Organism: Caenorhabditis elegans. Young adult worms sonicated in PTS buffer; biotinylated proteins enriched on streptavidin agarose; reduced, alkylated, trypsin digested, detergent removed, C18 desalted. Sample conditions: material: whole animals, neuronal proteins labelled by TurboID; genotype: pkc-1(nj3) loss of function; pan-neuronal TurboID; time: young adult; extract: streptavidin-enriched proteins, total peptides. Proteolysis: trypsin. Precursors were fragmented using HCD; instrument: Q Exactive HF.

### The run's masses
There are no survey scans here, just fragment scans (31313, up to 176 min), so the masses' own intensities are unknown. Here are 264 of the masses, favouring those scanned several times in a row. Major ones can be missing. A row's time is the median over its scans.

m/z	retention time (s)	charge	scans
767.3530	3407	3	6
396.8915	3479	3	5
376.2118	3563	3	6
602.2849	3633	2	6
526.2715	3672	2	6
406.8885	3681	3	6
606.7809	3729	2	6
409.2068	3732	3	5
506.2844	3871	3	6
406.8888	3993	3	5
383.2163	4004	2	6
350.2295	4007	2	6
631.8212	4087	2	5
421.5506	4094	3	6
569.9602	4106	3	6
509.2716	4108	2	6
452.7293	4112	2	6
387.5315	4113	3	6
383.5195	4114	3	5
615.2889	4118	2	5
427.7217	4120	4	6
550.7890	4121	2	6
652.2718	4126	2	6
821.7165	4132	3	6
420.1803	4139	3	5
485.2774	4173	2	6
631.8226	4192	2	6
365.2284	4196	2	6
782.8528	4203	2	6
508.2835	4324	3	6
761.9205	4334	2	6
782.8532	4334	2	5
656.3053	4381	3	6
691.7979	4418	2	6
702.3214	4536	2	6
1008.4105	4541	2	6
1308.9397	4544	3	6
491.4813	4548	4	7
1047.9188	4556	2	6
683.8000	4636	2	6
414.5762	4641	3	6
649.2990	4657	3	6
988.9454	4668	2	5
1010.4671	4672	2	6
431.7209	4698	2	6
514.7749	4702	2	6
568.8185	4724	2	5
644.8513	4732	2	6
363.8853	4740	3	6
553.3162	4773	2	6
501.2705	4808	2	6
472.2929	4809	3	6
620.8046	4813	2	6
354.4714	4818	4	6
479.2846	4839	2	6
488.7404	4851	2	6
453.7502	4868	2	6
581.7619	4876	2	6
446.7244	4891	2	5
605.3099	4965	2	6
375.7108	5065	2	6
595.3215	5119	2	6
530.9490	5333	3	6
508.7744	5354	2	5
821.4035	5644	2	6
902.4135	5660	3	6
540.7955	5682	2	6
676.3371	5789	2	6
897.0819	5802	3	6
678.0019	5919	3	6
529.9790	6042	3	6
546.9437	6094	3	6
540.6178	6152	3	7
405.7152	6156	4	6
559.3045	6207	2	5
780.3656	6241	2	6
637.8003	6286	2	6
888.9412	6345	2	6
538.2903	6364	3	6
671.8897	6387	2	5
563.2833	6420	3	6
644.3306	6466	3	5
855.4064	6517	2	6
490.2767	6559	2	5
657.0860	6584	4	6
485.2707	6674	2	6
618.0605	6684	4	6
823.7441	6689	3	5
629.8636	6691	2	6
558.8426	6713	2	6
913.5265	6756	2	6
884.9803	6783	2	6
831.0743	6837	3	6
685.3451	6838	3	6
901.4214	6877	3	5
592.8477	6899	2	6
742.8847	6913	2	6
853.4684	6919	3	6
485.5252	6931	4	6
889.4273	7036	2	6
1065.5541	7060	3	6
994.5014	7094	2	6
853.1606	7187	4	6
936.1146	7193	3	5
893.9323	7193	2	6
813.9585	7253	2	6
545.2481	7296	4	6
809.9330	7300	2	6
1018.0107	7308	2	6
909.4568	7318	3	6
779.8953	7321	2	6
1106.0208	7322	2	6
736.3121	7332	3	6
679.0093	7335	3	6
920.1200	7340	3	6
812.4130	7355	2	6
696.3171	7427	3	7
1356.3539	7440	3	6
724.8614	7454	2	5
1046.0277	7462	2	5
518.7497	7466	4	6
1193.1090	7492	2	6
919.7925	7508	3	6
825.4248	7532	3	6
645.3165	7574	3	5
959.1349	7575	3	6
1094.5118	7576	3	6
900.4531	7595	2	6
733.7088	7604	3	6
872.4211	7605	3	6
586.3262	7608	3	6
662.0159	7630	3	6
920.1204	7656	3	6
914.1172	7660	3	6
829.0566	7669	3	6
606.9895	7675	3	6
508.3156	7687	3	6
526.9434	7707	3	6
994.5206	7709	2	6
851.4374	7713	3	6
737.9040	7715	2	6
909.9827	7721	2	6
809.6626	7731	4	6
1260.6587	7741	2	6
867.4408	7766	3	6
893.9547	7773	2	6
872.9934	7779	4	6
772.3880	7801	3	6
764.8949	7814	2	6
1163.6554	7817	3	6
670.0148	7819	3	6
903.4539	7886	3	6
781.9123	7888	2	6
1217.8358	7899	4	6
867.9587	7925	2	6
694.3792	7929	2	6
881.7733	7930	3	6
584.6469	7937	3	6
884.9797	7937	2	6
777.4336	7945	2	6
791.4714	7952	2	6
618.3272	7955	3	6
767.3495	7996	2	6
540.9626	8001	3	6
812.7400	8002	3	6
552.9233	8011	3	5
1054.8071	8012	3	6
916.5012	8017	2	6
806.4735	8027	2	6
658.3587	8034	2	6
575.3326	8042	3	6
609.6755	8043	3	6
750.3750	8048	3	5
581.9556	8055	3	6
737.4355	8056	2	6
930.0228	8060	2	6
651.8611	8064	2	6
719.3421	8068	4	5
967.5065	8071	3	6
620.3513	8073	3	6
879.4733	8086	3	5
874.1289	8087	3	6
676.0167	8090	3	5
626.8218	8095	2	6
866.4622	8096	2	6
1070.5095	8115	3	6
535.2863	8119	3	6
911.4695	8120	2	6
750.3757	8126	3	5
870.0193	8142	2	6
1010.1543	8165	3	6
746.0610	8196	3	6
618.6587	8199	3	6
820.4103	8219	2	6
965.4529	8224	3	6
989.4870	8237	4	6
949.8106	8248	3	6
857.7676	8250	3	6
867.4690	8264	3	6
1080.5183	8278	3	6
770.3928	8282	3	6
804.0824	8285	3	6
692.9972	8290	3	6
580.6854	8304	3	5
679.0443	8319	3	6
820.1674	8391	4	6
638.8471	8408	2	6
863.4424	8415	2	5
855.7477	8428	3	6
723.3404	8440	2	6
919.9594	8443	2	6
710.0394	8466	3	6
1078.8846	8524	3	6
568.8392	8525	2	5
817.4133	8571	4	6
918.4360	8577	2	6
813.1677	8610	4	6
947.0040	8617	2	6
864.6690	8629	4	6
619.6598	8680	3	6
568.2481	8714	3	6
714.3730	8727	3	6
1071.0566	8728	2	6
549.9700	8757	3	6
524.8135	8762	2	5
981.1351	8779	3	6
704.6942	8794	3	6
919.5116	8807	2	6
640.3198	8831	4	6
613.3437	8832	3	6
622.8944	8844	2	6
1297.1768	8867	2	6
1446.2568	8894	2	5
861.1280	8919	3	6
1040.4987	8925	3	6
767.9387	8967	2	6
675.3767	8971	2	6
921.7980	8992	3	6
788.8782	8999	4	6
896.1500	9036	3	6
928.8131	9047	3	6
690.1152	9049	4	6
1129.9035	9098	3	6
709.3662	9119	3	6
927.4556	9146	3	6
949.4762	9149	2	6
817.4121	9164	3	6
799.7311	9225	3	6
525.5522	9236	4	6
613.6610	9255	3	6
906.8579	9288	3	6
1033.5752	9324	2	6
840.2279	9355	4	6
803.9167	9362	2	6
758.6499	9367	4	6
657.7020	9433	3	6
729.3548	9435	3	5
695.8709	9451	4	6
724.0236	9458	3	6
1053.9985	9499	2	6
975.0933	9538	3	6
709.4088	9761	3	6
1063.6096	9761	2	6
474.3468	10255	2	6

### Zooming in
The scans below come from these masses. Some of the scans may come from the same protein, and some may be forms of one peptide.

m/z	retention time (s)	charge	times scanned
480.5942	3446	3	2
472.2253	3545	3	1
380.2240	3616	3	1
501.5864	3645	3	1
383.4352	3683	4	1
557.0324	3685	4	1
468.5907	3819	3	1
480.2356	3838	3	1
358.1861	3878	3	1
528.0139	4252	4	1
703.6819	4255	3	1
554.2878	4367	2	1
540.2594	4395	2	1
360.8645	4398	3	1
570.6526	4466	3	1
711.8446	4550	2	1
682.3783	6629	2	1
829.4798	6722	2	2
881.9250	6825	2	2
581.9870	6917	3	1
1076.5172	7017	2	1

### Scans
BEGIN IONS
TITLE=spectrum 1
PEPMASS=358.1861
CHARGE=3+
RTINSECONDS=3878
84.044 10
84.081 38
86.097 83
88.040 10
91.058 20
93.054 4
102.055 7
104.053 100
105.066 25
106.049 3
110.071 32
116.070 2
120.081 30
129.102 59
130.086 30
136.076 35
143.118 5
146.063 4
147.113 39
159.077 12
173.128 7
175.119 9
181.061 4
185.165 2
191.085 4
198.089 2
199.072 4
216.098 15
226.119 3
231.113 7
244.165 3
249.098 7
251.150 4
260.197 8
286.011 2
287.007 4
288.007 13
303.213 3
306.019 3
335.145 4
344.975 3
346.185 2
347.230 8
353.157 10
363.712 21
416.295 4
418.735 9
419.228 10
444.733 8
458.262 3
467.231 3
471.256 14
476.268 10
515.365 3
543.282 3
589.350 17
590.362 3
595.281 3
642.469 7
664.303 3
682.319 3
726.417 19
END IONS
Top hit: MSQHLESLK [high]
What each peak is: 147.113 -> y1 +K, 260.197 -> y2 +L, 347.230 -> y3 +S, 476.268 -> y4 +E, 589.350 -> y5 +L, 726.417 -> y6 +H, 363.712 -> y6++, 471.256 -> y8++ +SQ, 129.102 -> y1-H2O, 130.086 -> y1-NH3, 458.262 -> y4-H2O, 418.735 -> y7-H2O++, 419.228 -> y7-NH3++, 191.085 -> a2, 198.089 -> internal SQ-H2O, 216.098 -> internal SQ, 251.150 -> internal HL, 335.145 -> internal SQH-H2O, 353.157 -> internal SQH, 84.044 -> imm E-H2O, 84.081 -> imm K-NH3, 86.097 -> imm L/I, 102.055 -> imm E, 104.053 -> imm M, 110.071 -> imm H

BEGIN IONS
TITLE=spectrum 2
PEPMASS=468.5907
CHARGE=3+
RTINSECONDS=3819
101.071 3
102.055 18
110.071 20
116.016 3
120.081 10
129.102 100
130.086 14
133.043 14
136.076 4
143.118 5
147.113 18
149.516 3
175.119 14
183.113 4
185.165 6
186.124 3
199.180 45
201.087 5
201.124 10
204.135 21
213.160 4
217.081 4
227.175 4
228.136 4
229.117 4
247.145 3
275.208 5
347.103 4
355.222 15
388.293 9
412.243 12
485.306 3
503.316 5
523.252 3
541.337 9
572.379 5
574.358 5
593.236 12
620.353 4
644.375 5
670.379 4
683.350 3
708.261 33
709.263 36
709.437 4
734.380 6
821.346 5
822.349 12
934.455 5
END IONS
Top hit: KLVEAEC[Carbamidomethyl]ADLKK [high]
What each peak is: 147.113 -> y1 +K, 275.208 -> y2 +K, 388.293 -> y3 +L, 503.316 -> y4 +D, 574.358 -> y5 +A, 734.380 -> y6 +C[Carbamidomethyl], 934.455 -> y8 +AE, 541.337 -> b5, 670.379 -> b6 +E, 129.102 -> y1-H2O, 130.086 -> y1-NH3, 485.306 -> y4-H2O, 523.252 -> y9-H2O++, 102.055 -> imm E, 133.043 -> imm C(cam)

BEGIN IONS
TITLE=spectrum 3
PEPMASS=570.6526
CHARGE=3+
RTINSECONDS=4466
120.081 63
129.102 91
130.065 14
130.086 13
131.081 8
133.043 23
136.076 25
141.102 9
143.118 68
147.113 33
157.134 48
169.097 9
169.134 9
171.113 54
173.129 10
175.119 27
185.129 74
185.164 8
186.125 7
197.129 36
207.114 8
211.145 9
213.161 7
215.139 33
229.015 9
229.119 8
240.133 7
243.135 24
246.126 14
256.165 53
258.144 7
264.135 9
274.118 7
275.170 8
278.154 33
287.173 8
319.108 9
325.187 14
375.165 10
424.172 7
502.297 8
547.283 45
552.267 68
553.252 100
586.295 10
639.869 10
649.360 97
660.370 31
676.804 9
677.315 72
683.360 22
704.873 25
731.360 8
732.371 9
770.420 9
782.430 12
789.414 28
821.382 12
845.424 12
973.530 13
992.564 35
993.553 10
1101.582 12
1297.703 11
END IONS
Top hit: VAIEPVQKDEVINQK [high]
What each peak is: 147.113 -> y1 +K, 275.170 -> y2 +Q, 502.297 -> y4 +IN, 845.424 -> y7 +DEV, 973.530 -> y8 +K, 1101.582 -> y9 +Q, 1297.703 -> y11 +PV, 649.360 -> y11++, 770.420 -> y13++ +IE, 171.113 -> b2 +VA, 782.430 -> b14++, 129.102 -> y1-H2O, 130.086 -> y1-NH3, 258.144 -> y2-NH3, 704.873 -> y12-H2O++, 143.118 -> a2, 325.187 -> internal PVQ

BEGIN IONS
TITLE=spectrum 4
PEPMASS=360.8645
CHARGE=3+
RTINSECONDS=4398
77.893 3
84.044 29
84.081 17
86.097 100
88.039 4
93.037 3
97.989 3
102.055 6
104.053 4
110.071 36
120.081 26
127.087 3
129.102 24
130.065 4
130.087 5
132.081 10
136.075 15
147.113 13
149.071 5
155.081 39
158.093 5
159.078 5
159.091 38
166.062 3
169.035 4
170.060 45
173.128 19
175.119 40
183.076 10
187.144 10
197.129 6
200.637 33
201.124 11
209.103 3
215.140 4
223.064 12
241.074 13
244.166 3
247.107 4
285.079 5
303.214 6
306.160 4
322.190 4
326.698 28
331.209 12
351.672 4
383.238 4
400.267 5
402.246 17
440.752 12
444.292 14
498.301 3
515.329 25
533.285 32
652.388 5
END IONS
Top hit: EADIHALGVR [high]
What each peak is: 175.119 -> y1 +R, 331.209 -> y3 +GV, 444.292 -> y4 +L, 515.329 -> y5 +A, 652.388 -> y6 +H, 326.698 -> y6++, 383.238 -> y7++ +I, 440.752 -> y8++ +D, 158.093 -> y1-NH3, 498.301 -> y5-NH3, 183.076 -> b2-H2O, 102.055 -> a1, 84.044 -> imm E-H2O, 86.097 -> imm L/I, 88.039 -> imm D, 110.071 -> imm H

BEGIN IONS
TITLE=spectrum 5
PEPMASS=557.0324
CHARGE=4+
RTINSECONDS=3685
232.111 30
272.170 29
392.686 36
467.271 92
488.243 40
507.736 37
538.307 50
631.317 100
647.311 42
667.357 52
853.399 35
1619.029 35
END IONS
Top hit: RAPAAAEEPAPSTSKADAVEEK [low]
What each peak is: 631.317 -> y12++, 467.271 -> b5, 538.307 -> b6 +A, 667.357 -> b7 +E

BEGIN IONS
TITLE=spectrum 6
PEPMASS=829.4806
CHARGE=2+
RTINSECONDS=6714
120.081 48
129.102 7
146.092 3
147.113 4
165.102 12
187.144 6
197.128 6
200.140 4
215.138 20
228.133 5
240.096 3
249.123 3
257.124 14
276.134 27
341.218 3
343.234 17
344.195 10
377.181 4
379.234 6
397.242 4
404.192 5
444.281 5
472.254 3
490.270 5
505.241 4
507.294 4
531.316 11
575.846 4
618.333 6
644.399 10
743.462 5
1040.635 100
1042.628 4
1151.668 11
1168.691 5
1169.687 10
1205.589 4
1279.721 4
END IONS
Top hit: LTFQQPSLVISTPVK [high]
What each peak is: 147.113 -> y1 +K, 343.234 -> y3 +PV, 444.281 -> y4 +T, 531.316 -> y5 +S, 644.399 -> y6 +I, 743.462 -> y7 +V, 1040.635 -> y10 +PSL, 1168.691 -> y11 +Q, 215.138 -> b2 +LT, 490.270 -> b4 +FQ, 618.333 -> b5 +Q, 129.102 -> y1-H2O, 1151.668 -> y11-NH3, 575.846 -> y11-H2O++, 1279.721 -> y12-NH3, 197.128 -> b2-H2O, 344.195 -> b3-H2O, 472.254 -> b4-H2O, 187.144 -> a2, 249.123 -> internal TF, 257.124 -> internal QQ, 276.134 -> internal FQ, 377.181 -> internal TFQ, 397.242 -> internal PSLV, 404.192 -> internal FQQ, 505.241 -> internal TFQQ, 120.081 -> imm F

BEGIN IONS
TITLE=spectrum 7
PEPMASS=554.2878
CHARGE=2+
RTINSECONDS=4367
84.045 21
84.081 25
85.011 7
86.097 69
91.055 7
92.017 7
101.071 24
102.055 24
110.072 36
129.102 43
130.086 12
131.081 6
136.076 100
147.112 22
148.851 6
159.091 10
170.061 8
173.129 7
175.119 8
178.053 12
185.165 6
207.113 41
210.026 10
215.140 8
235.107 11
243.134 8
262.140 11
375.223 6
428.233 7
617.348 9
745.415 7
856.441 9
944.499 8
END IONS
Top hit: YAQQELLDK [high]
What each peak is: 147.112 -> y1 +K, 262.140 -> y2 +D, 375.223 -> y3 +L, 617.348 -> y5 +EL, 745.415 -> y6 +Q, 944.499 -> y8 +AQ, 235.107 -> b2 +YA, 129.102 -> y1-H2O, 130.086 -> y1-NH3, 856.441 -> y7-NH3, 428.233 -> y7-H2O++, 207.113 -> a2, 215.140 -> internal EL-CO, 243.134 -> internal EL, 84.045 -> imm E-H2O, 84.081 -> imm K-NH3, 86.097 -> imm L/I, 101.071 -> imm Q, 102.055 -> imm E, 136.076 -> imm Y

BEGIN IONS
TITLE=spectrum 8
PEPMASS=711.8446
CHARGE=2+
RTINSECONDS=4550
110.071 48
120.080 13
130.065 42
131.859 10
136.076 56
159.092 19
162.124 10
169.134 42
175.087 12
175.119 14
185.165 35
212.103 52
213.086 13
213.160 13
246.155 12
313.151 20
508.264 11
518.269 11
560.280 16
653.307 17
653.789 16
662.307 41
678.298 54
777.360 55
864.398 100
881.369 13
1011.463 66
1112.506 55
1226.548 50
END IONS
Top hit: VPNTFSVC[Carbamidomethyl]TNQR [high]
What each peak is: 175.119 -> y1 +R, 518.269 -> y4 +TNQ, 678.298 -> y5 +C[Carbamidomethyl], 777.360 -> y6 +V, 864.398 -> y7 +S, 1011.463 -> y8 +F, 1112.506 -> y9 +T, 1226.548 -> y10 +N, 662.307 -> y11++ +P, 653.307 -> y11-H2O++, 653.789 -> y11-NH3++, 169.134 -> a2, 212.103 -> internal PN, 313.151 -> internal PNT, 120.080 -> imm F

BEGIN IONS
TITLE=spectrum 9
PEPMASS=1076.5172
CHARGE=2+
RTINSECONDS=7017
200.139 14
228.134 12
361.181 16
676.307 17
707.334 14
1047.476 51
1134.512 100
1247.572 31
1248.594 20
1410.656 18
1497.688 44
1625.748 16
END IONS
Top hit: QVDLAQSYISGGGSIWEGER [fairly high]
What each peak is: 361.181 -> y3 +GER, 676.307 -> y5 +WE, 1047.476 -> y10, 1134.512 -> y11 +S, 1410.656 -> y13 +YI, 1497.688 -> y14 +S, 1625.748 -> y15 +Q, 228.134 -> b2 +QV, 200.139 -> a2

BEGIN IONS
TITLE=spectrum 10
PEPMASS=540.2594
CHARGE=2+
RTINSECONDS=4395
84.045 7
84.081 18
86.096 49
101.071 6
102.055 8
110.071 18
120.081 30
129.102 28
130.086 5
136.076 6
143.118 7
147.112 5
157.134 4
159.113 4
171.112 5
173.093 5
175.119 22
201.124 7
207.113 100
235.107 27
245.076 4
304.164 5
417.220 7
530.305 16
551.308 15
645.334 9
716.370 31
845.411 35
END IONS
Top hit: SFEADINQR [high]
What each peak is: 175.119 -> y1 +R, 417.220 -> y3 +NQ, 530.305 -> y4 +I, 645.334 -> y5 +D, 716.370 -> y6 +A, 845.411 -> y7 +E, 235.107 -> b2 +SF, 207.113 -> a2, 84.045 -> imm E-H2O, 86.096 -> imm L/I, 101.071 -> imm Q, 102.055 -> imm E, 120.081 -> imm F

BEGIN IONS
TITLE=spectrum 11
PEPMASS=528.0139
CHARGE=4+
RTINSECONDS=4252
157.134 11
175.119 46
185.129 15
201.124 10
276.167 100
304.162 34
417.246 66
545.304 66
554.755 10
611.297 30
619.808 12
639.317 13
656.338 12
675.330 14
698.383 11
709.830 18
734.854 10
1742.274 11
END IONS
Top hit: LAEDLRHEQEQSQQLER [high]
What each peak is: 175.119 -> y1 +R, 304.162 -> y2 +E, 417.246 -> y3 +L, 545.304 -> y4 +Q, 185.129 -> b2 +LA, 698.383 -> b6, 611.297 -> b10++, 675.330 -> b11++ +Q, 656.338 -> y5-NH3, 157.134 -> a2

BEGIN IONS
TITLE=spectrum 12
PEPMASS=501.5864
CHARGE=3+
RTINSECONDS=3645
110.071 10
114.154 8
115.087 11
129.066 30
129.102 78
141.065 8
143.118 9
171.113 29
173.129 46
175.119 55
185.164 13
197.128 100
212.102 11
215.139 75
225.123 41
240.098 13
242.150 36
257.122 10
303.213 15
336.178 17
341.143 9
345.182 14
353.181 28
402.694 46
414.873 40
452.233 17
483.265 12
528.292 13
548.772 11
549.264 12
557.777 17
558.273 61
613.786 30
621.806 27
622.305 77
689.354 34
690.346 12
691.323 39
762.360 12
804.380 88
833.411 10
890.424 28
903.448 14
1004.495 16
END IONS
Top hit: ELQQTVDEEQKR [high]
What each peak is: 175.119 -> y1 +R, 303.213 -> y2 +K, 689.354 -> y5 +EEQ, 345.182 -> y5++, 804.380 -> y6 +D, 402.694 -> y6++, 903.448 -> y7 +V, 452.233 -> y7++, 1004.495 -> y8 +T, 336.178 -> y5-H2O++, 557.777 -> y9-H2O++, 558.273 -> y9-NH3++, 621.806 -> y10-H2O++, 225.123 -> b2-H2O, 353.181 -> b3-H2O, 215.139 -> a2, 242.150 -> internal LQ, 257.122 -> internal QQ

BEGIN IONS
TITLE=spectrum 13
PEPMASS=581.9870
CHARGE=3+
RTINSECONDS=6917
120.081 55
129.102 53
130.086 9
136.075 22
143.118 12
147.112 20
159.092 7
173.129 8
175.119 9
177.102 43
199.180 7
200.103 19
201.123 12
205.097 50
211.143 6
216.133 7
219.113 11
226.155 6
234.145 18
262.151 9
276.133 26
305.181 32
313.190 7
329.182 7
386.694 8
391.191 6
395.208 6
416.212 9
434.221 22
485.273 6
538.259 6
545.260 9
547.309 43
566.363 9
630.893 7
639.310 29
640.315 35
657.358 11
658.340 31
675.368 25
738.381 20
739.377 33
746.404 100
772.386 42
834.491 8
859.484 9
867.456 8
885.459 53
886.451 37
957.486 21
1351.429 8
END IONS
Top hit: LNKETADLLAQLEASK [high]
What each peak is: 147.112 -> y1 +K, 234.145 -> y2 +S, 305.181 -> y3 +A, 434.221 -> y4 +E, 547.309 -> y5 +L, 675.368 -> y6 +Q, 746.404 -> y7 +A, 859.484 -> y8 +L, 485.273 -> b4, 657.358 -> b6 +TA, 329.182 -> b6++, 772.386 -> b7 +D, 386.694 -> b7++, 885.459 -> b8 +L, 129.102 -> y1-H2O, 130.086 -> y1-NH3, 216.133 -> y2-H2O, 416.212 -> y4-H2O, 658.340 -> y6-NH3, 867.456 -> b8-H2O, 200.103 -> internal AQ, 313.190 -> internal LAQ
Probable co-eluting peptide: GFAFVTFESR, 2+, precursor 580.79. Ions: 175.119 -> y1, 205.097 -> b2, 262.151 -> y2, 276.133 -> b3, 391.191 -> y3, 538.259 -> y4, 639.310 -> y5, 738.381 -> y6

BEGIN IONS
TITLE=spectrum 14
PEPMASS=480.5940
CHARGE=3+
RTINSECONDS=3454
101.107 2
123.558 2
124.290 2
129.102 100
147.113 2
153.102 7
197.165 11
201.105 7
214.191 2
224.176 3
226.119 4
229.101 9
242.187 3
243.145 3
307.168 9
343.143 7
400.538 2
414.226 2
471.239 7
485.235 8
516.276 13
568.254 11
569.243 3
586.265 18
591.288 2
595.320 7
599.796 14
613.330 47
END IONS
Top hit: KIPMNKDPPTGNK [fairly high]
What each peak is: 147.113 -> y1 +K, 516.276 -> y5, 613.330 -> y6 +P, 307.168 -> y6++, 599.796 -> y11++, 242.187 -> b2 +KI, 414.226 -> b7++, 129.102 -> y1-H2O, 243.145 -> y2-H2O, 595.320 -> y6-H2O, 591.288 -> y11-NH3++, 224.176 -> b2-H2O, 101.107 -> a1, 214.191 -> a2, 343.143 -> internal PMN, 471.239 -> internal PMNK, 586.265 -> internal PMNKD

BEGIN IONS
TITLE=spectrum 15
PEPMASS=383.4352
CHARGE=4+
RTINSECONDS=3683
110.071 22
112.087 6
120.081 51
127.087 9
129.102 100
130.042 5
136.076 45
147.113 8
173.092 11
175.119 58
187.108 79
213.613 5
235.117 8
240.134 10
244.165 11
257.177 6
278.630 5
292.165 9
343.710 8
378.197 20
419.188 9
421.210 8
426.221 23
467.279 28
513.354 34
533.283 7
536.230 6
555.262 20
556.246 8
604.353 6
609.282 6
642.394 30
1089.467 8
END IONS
Top hit: IAEKEEEFENHR [fairly high]
What each peak is: 175.119 -> y1 +R, 426.221 -> y3 +NH, 213.613 -> y3++, 555.262 -> y4 +E, 1089.467 -> y8, 609.282 -> y9++ +K, 536.230 -> y8-H2O++, 110.071 -> imm H, 112.087 -> imm R-NH3, 120.081 -> imm F

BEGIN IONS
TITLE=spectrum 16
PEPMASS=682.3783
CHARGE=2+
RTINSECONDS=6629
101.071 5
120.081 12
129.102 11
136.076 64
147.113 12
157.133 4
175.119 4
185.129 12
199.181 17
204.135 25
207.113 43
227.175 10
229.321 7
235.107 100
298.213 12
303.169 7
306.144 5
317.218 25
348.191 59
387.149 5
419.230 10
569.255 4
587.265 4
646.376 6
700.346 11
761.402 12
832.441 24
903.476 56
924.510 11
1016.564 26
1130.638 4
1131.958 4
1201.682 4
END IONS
Top hit: YALLAADESIIGK [high]
What each peak is: 147.113 -> y1 +K, 204.135 -> y2 +G, 317.218 -> y3 +I, 646.376 -> y6 +ESI, 761.402 -> y7 +D, 832.441 -> y8 +A, 903.476 -> y9 +A, 1016.564 -> y10 +L, 235.107 -> b2 +YA, 348.191 -> b3 +L, 129.102 -> y1-H2O, 207.113 -> a2, 157.133 -> internal AL-CO, 185.129 -> internal AL, 199.181 -> internal LL-CO, 227.175 -> internal LL, 298.213 -> internal ALL, 387.149 -> internal AADE, 136.076 -> imm Y

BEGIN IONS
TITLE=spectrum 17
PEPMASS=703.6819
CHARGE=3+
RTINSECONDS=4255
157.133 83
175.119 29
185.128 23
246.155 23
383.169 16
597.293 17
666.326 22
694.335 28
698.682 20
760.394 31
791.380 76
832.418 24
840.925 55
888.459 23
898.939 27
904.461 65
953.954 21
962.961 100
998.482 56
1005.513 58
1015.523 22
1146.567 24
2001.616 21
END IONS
Top hit: LAEDLRHEQEQSQQLER [fairly high]
What each peak is: 175.119 -> y1 +R, 760.394 -> y6, 888.459 -> y7 +Q, 840.925 -> y13++, 962.961 -> y15++ +ED, 998.482 -> y16++ +A, 185.128 -> b2 +LA, 832.418 -> y13-NH3++, 953.954 -> y15-H2O++, 666.326 -> b11-H2O++, 157.133 -> a2

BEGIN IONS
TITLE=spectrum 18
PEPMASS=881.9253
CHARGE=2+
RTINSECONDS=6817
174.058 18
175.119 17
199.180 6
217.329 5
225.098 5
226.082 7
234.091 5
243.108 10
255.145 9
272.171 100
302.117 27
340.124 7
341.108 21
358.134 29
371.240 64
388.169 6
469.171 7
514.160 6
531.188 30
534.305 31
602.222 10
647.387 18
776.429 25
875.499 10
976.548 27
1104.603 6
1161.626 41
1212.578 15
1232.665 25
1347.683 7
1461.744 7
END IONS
Top hit: [Acetyl]-MQNDAGQTVELYVPR [high]
What each peak is: 175.119 -> y1 +R, 272.171 -> y2 +P, 371.240 -> y3 +V, 534.305 -> y4 +Y, 647.387 -> y5 +L, 776.429 -> y6 +E, 875.499 -> y7 +V, 976.548 -> y8 +T, 1104.603 -> y9 +Q, 1161.626 -> y10 +G, 1232.665 -> y11 +A, 1347.683 -> y12 +D, 1461.744 -> y13 +N, 174.058 -> b1 +[Acetyl]-M, 302.117 -> b2 +Q, 531.188 -> b4 +ND, 602.222 -> b5 +A, 255.145 -> y2-NH3, 514.160 -> b4-NH3, 388.169 -> a3, 243.108 -> internal QN, 358.134 -> internal QND

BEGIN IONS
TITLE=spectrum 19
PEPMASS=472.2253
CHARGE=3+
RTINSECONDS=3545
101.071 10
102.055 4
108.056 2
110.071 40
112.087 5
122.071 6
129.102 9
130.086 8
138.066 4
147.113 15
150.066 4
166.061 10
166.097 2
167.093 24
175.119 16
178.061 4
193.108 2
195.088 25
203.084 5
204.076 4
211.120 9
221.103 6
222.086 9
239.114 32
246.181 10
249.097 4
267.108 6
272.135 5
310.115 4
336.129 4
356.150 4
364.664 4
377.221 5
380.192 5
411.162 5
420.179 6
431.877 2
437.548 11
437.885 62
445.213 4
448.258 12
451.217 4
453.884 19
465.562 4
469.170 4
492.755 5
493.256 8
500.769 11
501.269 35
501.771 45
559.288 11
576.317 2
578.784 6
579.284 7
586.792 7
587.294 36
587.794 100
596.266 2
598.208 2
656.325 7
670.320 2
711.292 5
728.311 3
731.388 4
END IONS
Top hit: IEHSEDQQAMVK [high]
What each peak is: 147.113 -> y1 +K, 246.181 -> y2 +V, 377.221 -> y3 +M, 448.258 -> y4 +A, 576.317 -> y5 +Q, 380.192 -> b3 +IEH, 596.266 -> b5 +SE, 711.292 -> b6 +D, 356.150 -> b6++, 420.179 -> b7++ +Q, 129.102 -> y1-H2O, 130.086 -> y1-NH3, 559.288 -> y5-NH3, 101.071 -> imm Q, 102.055 -> imm E, 110.071 -> imm H

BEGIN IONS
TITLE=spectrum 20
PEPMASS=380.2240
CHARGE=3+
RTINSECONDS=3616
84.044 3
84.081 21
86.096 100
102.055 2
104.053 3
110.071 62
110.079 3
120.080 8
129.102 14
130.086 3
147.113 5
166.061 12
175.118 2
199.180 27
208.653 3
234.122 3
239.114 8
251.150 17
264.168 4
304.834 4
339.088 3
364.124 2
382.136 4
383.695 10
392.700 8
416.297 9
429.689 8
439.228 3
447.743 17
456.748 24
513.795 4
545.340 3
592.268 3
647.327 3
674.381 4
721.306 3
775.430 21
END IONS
Top hit: LIHTEEIRK [high]
What each peak is: 147.113 -> y1 +K, 416.297 -> y3 +IR, 208.653 -> y3++, 545.340 -> y4 +E, 674.381 -> y5 +E, 775.430 -> y6 +T, 456.748 -> y7++ +H, 304.834 -> y7+++, 129.102 -> y1-H2O, 130.086 -> y1-NH3, 264.168 -> y4-H2O++, 447.743 -> y7-H2O++, 199.180 -> a2, 239.114 -> internal HT, 251.150 -> internal IH, 84.044 -> imm E-H2O, 84.081 -> imm K-NH3, 86.096 -> imm L/I, 102.055 -> imm E, 110.071 -> imm H

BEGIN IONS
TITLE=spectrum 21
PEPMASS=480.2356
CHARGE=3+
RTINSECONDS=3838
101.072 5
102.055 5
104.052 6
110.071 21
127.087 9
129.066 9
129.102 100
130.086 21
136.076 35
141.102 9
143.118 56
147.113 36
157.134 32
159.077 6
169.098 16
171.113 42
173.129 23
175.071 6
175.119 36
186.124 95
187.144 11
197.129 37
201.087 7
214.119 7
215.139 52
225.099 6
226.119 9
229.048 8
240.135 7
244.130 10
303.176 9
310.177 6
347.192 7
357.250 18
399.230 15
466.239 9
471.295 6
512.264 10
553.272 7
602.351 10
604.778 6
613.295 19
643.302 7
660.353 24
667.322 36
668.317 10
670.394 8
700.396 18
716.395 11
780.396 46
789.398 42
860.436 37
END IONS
Top hit: NVSDDKLNSYQR [high]
What each peak is: 175.119 -> y1 +R, 303.176 -> y2 +Q, 466.239 -> y3 +Y, 553.272 -> y4 +S, 667.322 -> y5 +N, 780.396 -> y6 +L, 512.264 -> y8++ +DK, 613.295 -> y10++ +SD, 214.119 -> b2 +NV, 604.778 -> y10-NH3++, 186.124 -> a2, 101.072 -> imm Q, 136.076 -> imm Y
Probable co-eluting peptide: VAELEAAEK, 2+, precursor 480.26. Ions: 147.113 -> y1, 171.113 -> b2, 347.192 -> y3, 660.353 -> y6, 789.398 -> y7, 860.436 -> y8

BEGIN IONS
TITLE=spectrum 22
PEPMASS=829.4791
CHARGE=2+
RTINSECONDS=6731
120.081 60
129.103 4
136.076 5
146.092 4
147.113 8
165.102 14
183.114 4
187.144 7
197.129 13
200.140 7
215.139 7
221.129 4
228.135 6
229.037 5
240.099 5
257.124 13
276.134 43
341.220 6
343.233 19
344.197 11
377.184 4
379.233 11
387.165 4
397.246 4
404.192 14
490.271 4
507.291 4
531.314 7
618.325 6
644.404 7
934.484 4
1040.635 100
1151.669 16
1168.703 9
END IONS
Same precursor as scan 6 and at about the same time. Recurring here: that scan's b4, b5, y1, y3, y5, y6, y10 and y11.
Top hit: LTFQQPSLVISTPVK [high]
What each peak is: 147.113 -> y1 +K, 343.233 -> y3 +PV, 531.314 -> y5 +ST, 644.404 -> y6 +I, 1040.635 -> y10, 1168.703 -> y11 +Q, 215.139 -> b2 +LT, 490.271 -> b4 +FQ, 618.325 -> b5 +Q, 129.103 -> y1-H2O, 1151.669 -> y11-NH3, 197.129 -> b2-H2O, 344.197 -> b3-H2O, 187.144 -> a2, 257.124 -> internal QQ, 276.134 -> internal FQ, 377.184 -> internal TFQ, 397.246 -> internal PSLV, 404.192 -> internal FQQ, 120.081 -> imm F

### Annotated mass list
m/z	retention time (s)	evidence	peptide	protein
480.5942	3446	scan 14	KIPMNKDPPTGNK	unc-104
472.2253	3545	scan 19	IEHSEDQQAMVK	unc-104
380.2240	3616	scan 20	LIHTEEIRK	unc-104
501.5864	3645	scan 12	ELQQTVDEEQKR	myo-2
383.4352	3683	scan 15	IAEKEEEFENHR	myo-2
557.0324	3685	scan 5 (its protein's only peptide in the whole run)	RAPAAAEEPAPSTSKADAVEEK (uncertain)	wah-1, if the peptide is right (rests on one peptide)
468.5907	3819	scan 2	KLVEAEC[Carbamidomethyl]ADLKK	myo-2
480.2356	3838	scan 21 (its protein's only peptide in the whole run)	NVSDDKLNSYQR	ztf-7 (rests on one peptide)
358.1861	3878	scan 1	MSQHLESLK	hpo-19
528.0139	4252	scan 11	LAEDLRHEQEQSQQLER	myo-2
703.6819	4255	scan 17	LAEDLRHEQEQSQQLER	myo-2
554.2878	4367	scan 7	YAQQELLDK	unc-104
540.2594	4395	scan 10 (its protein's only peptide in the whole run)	SFEADINQR	C39B5.5 (rests on one peptide)
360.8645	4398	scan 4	EADIHALGVR	myo-1
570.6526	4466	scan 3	VAIEPVQKDEVINQK	unc-104
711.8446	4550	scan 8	VPNTFSVC[Carbamidomethyl]TNQR	unc-104
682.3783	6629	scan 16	YALLAADESIIGK	myo-2
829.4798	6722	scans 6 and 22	LTFQQPSLVISTPVK	unc-104
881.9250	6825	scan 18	[Acetyl]-MQNDAGQTVELYVPR	rps-21
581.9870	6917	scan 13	LNKETADLLAQLEASK	myo-2
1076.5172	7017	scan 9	QVDLAQSYISGGGSIWEGER	unc-104

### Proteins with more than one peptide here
- Scans 2, 11, 12, 13, 15, 16 and 17: 6 peptides of Myosin-2 (myo-2, P12845). These scans cover residues 735-747, 896-911, 957-968, 1592-1603, 1668-1679 and 1781-1797 of its 1947 residues.
- Scans 3, 6, 7, 8, 9, 14, 19, 20 and 22: 8 peptides of Kinesin-like protein unc-104 (unc-104, P23678). These scans cover residues 428-436, 587-595, 643-662, 861-875, 1020-1034, 1365-1377 and 1511-1534 of its 1584 residues.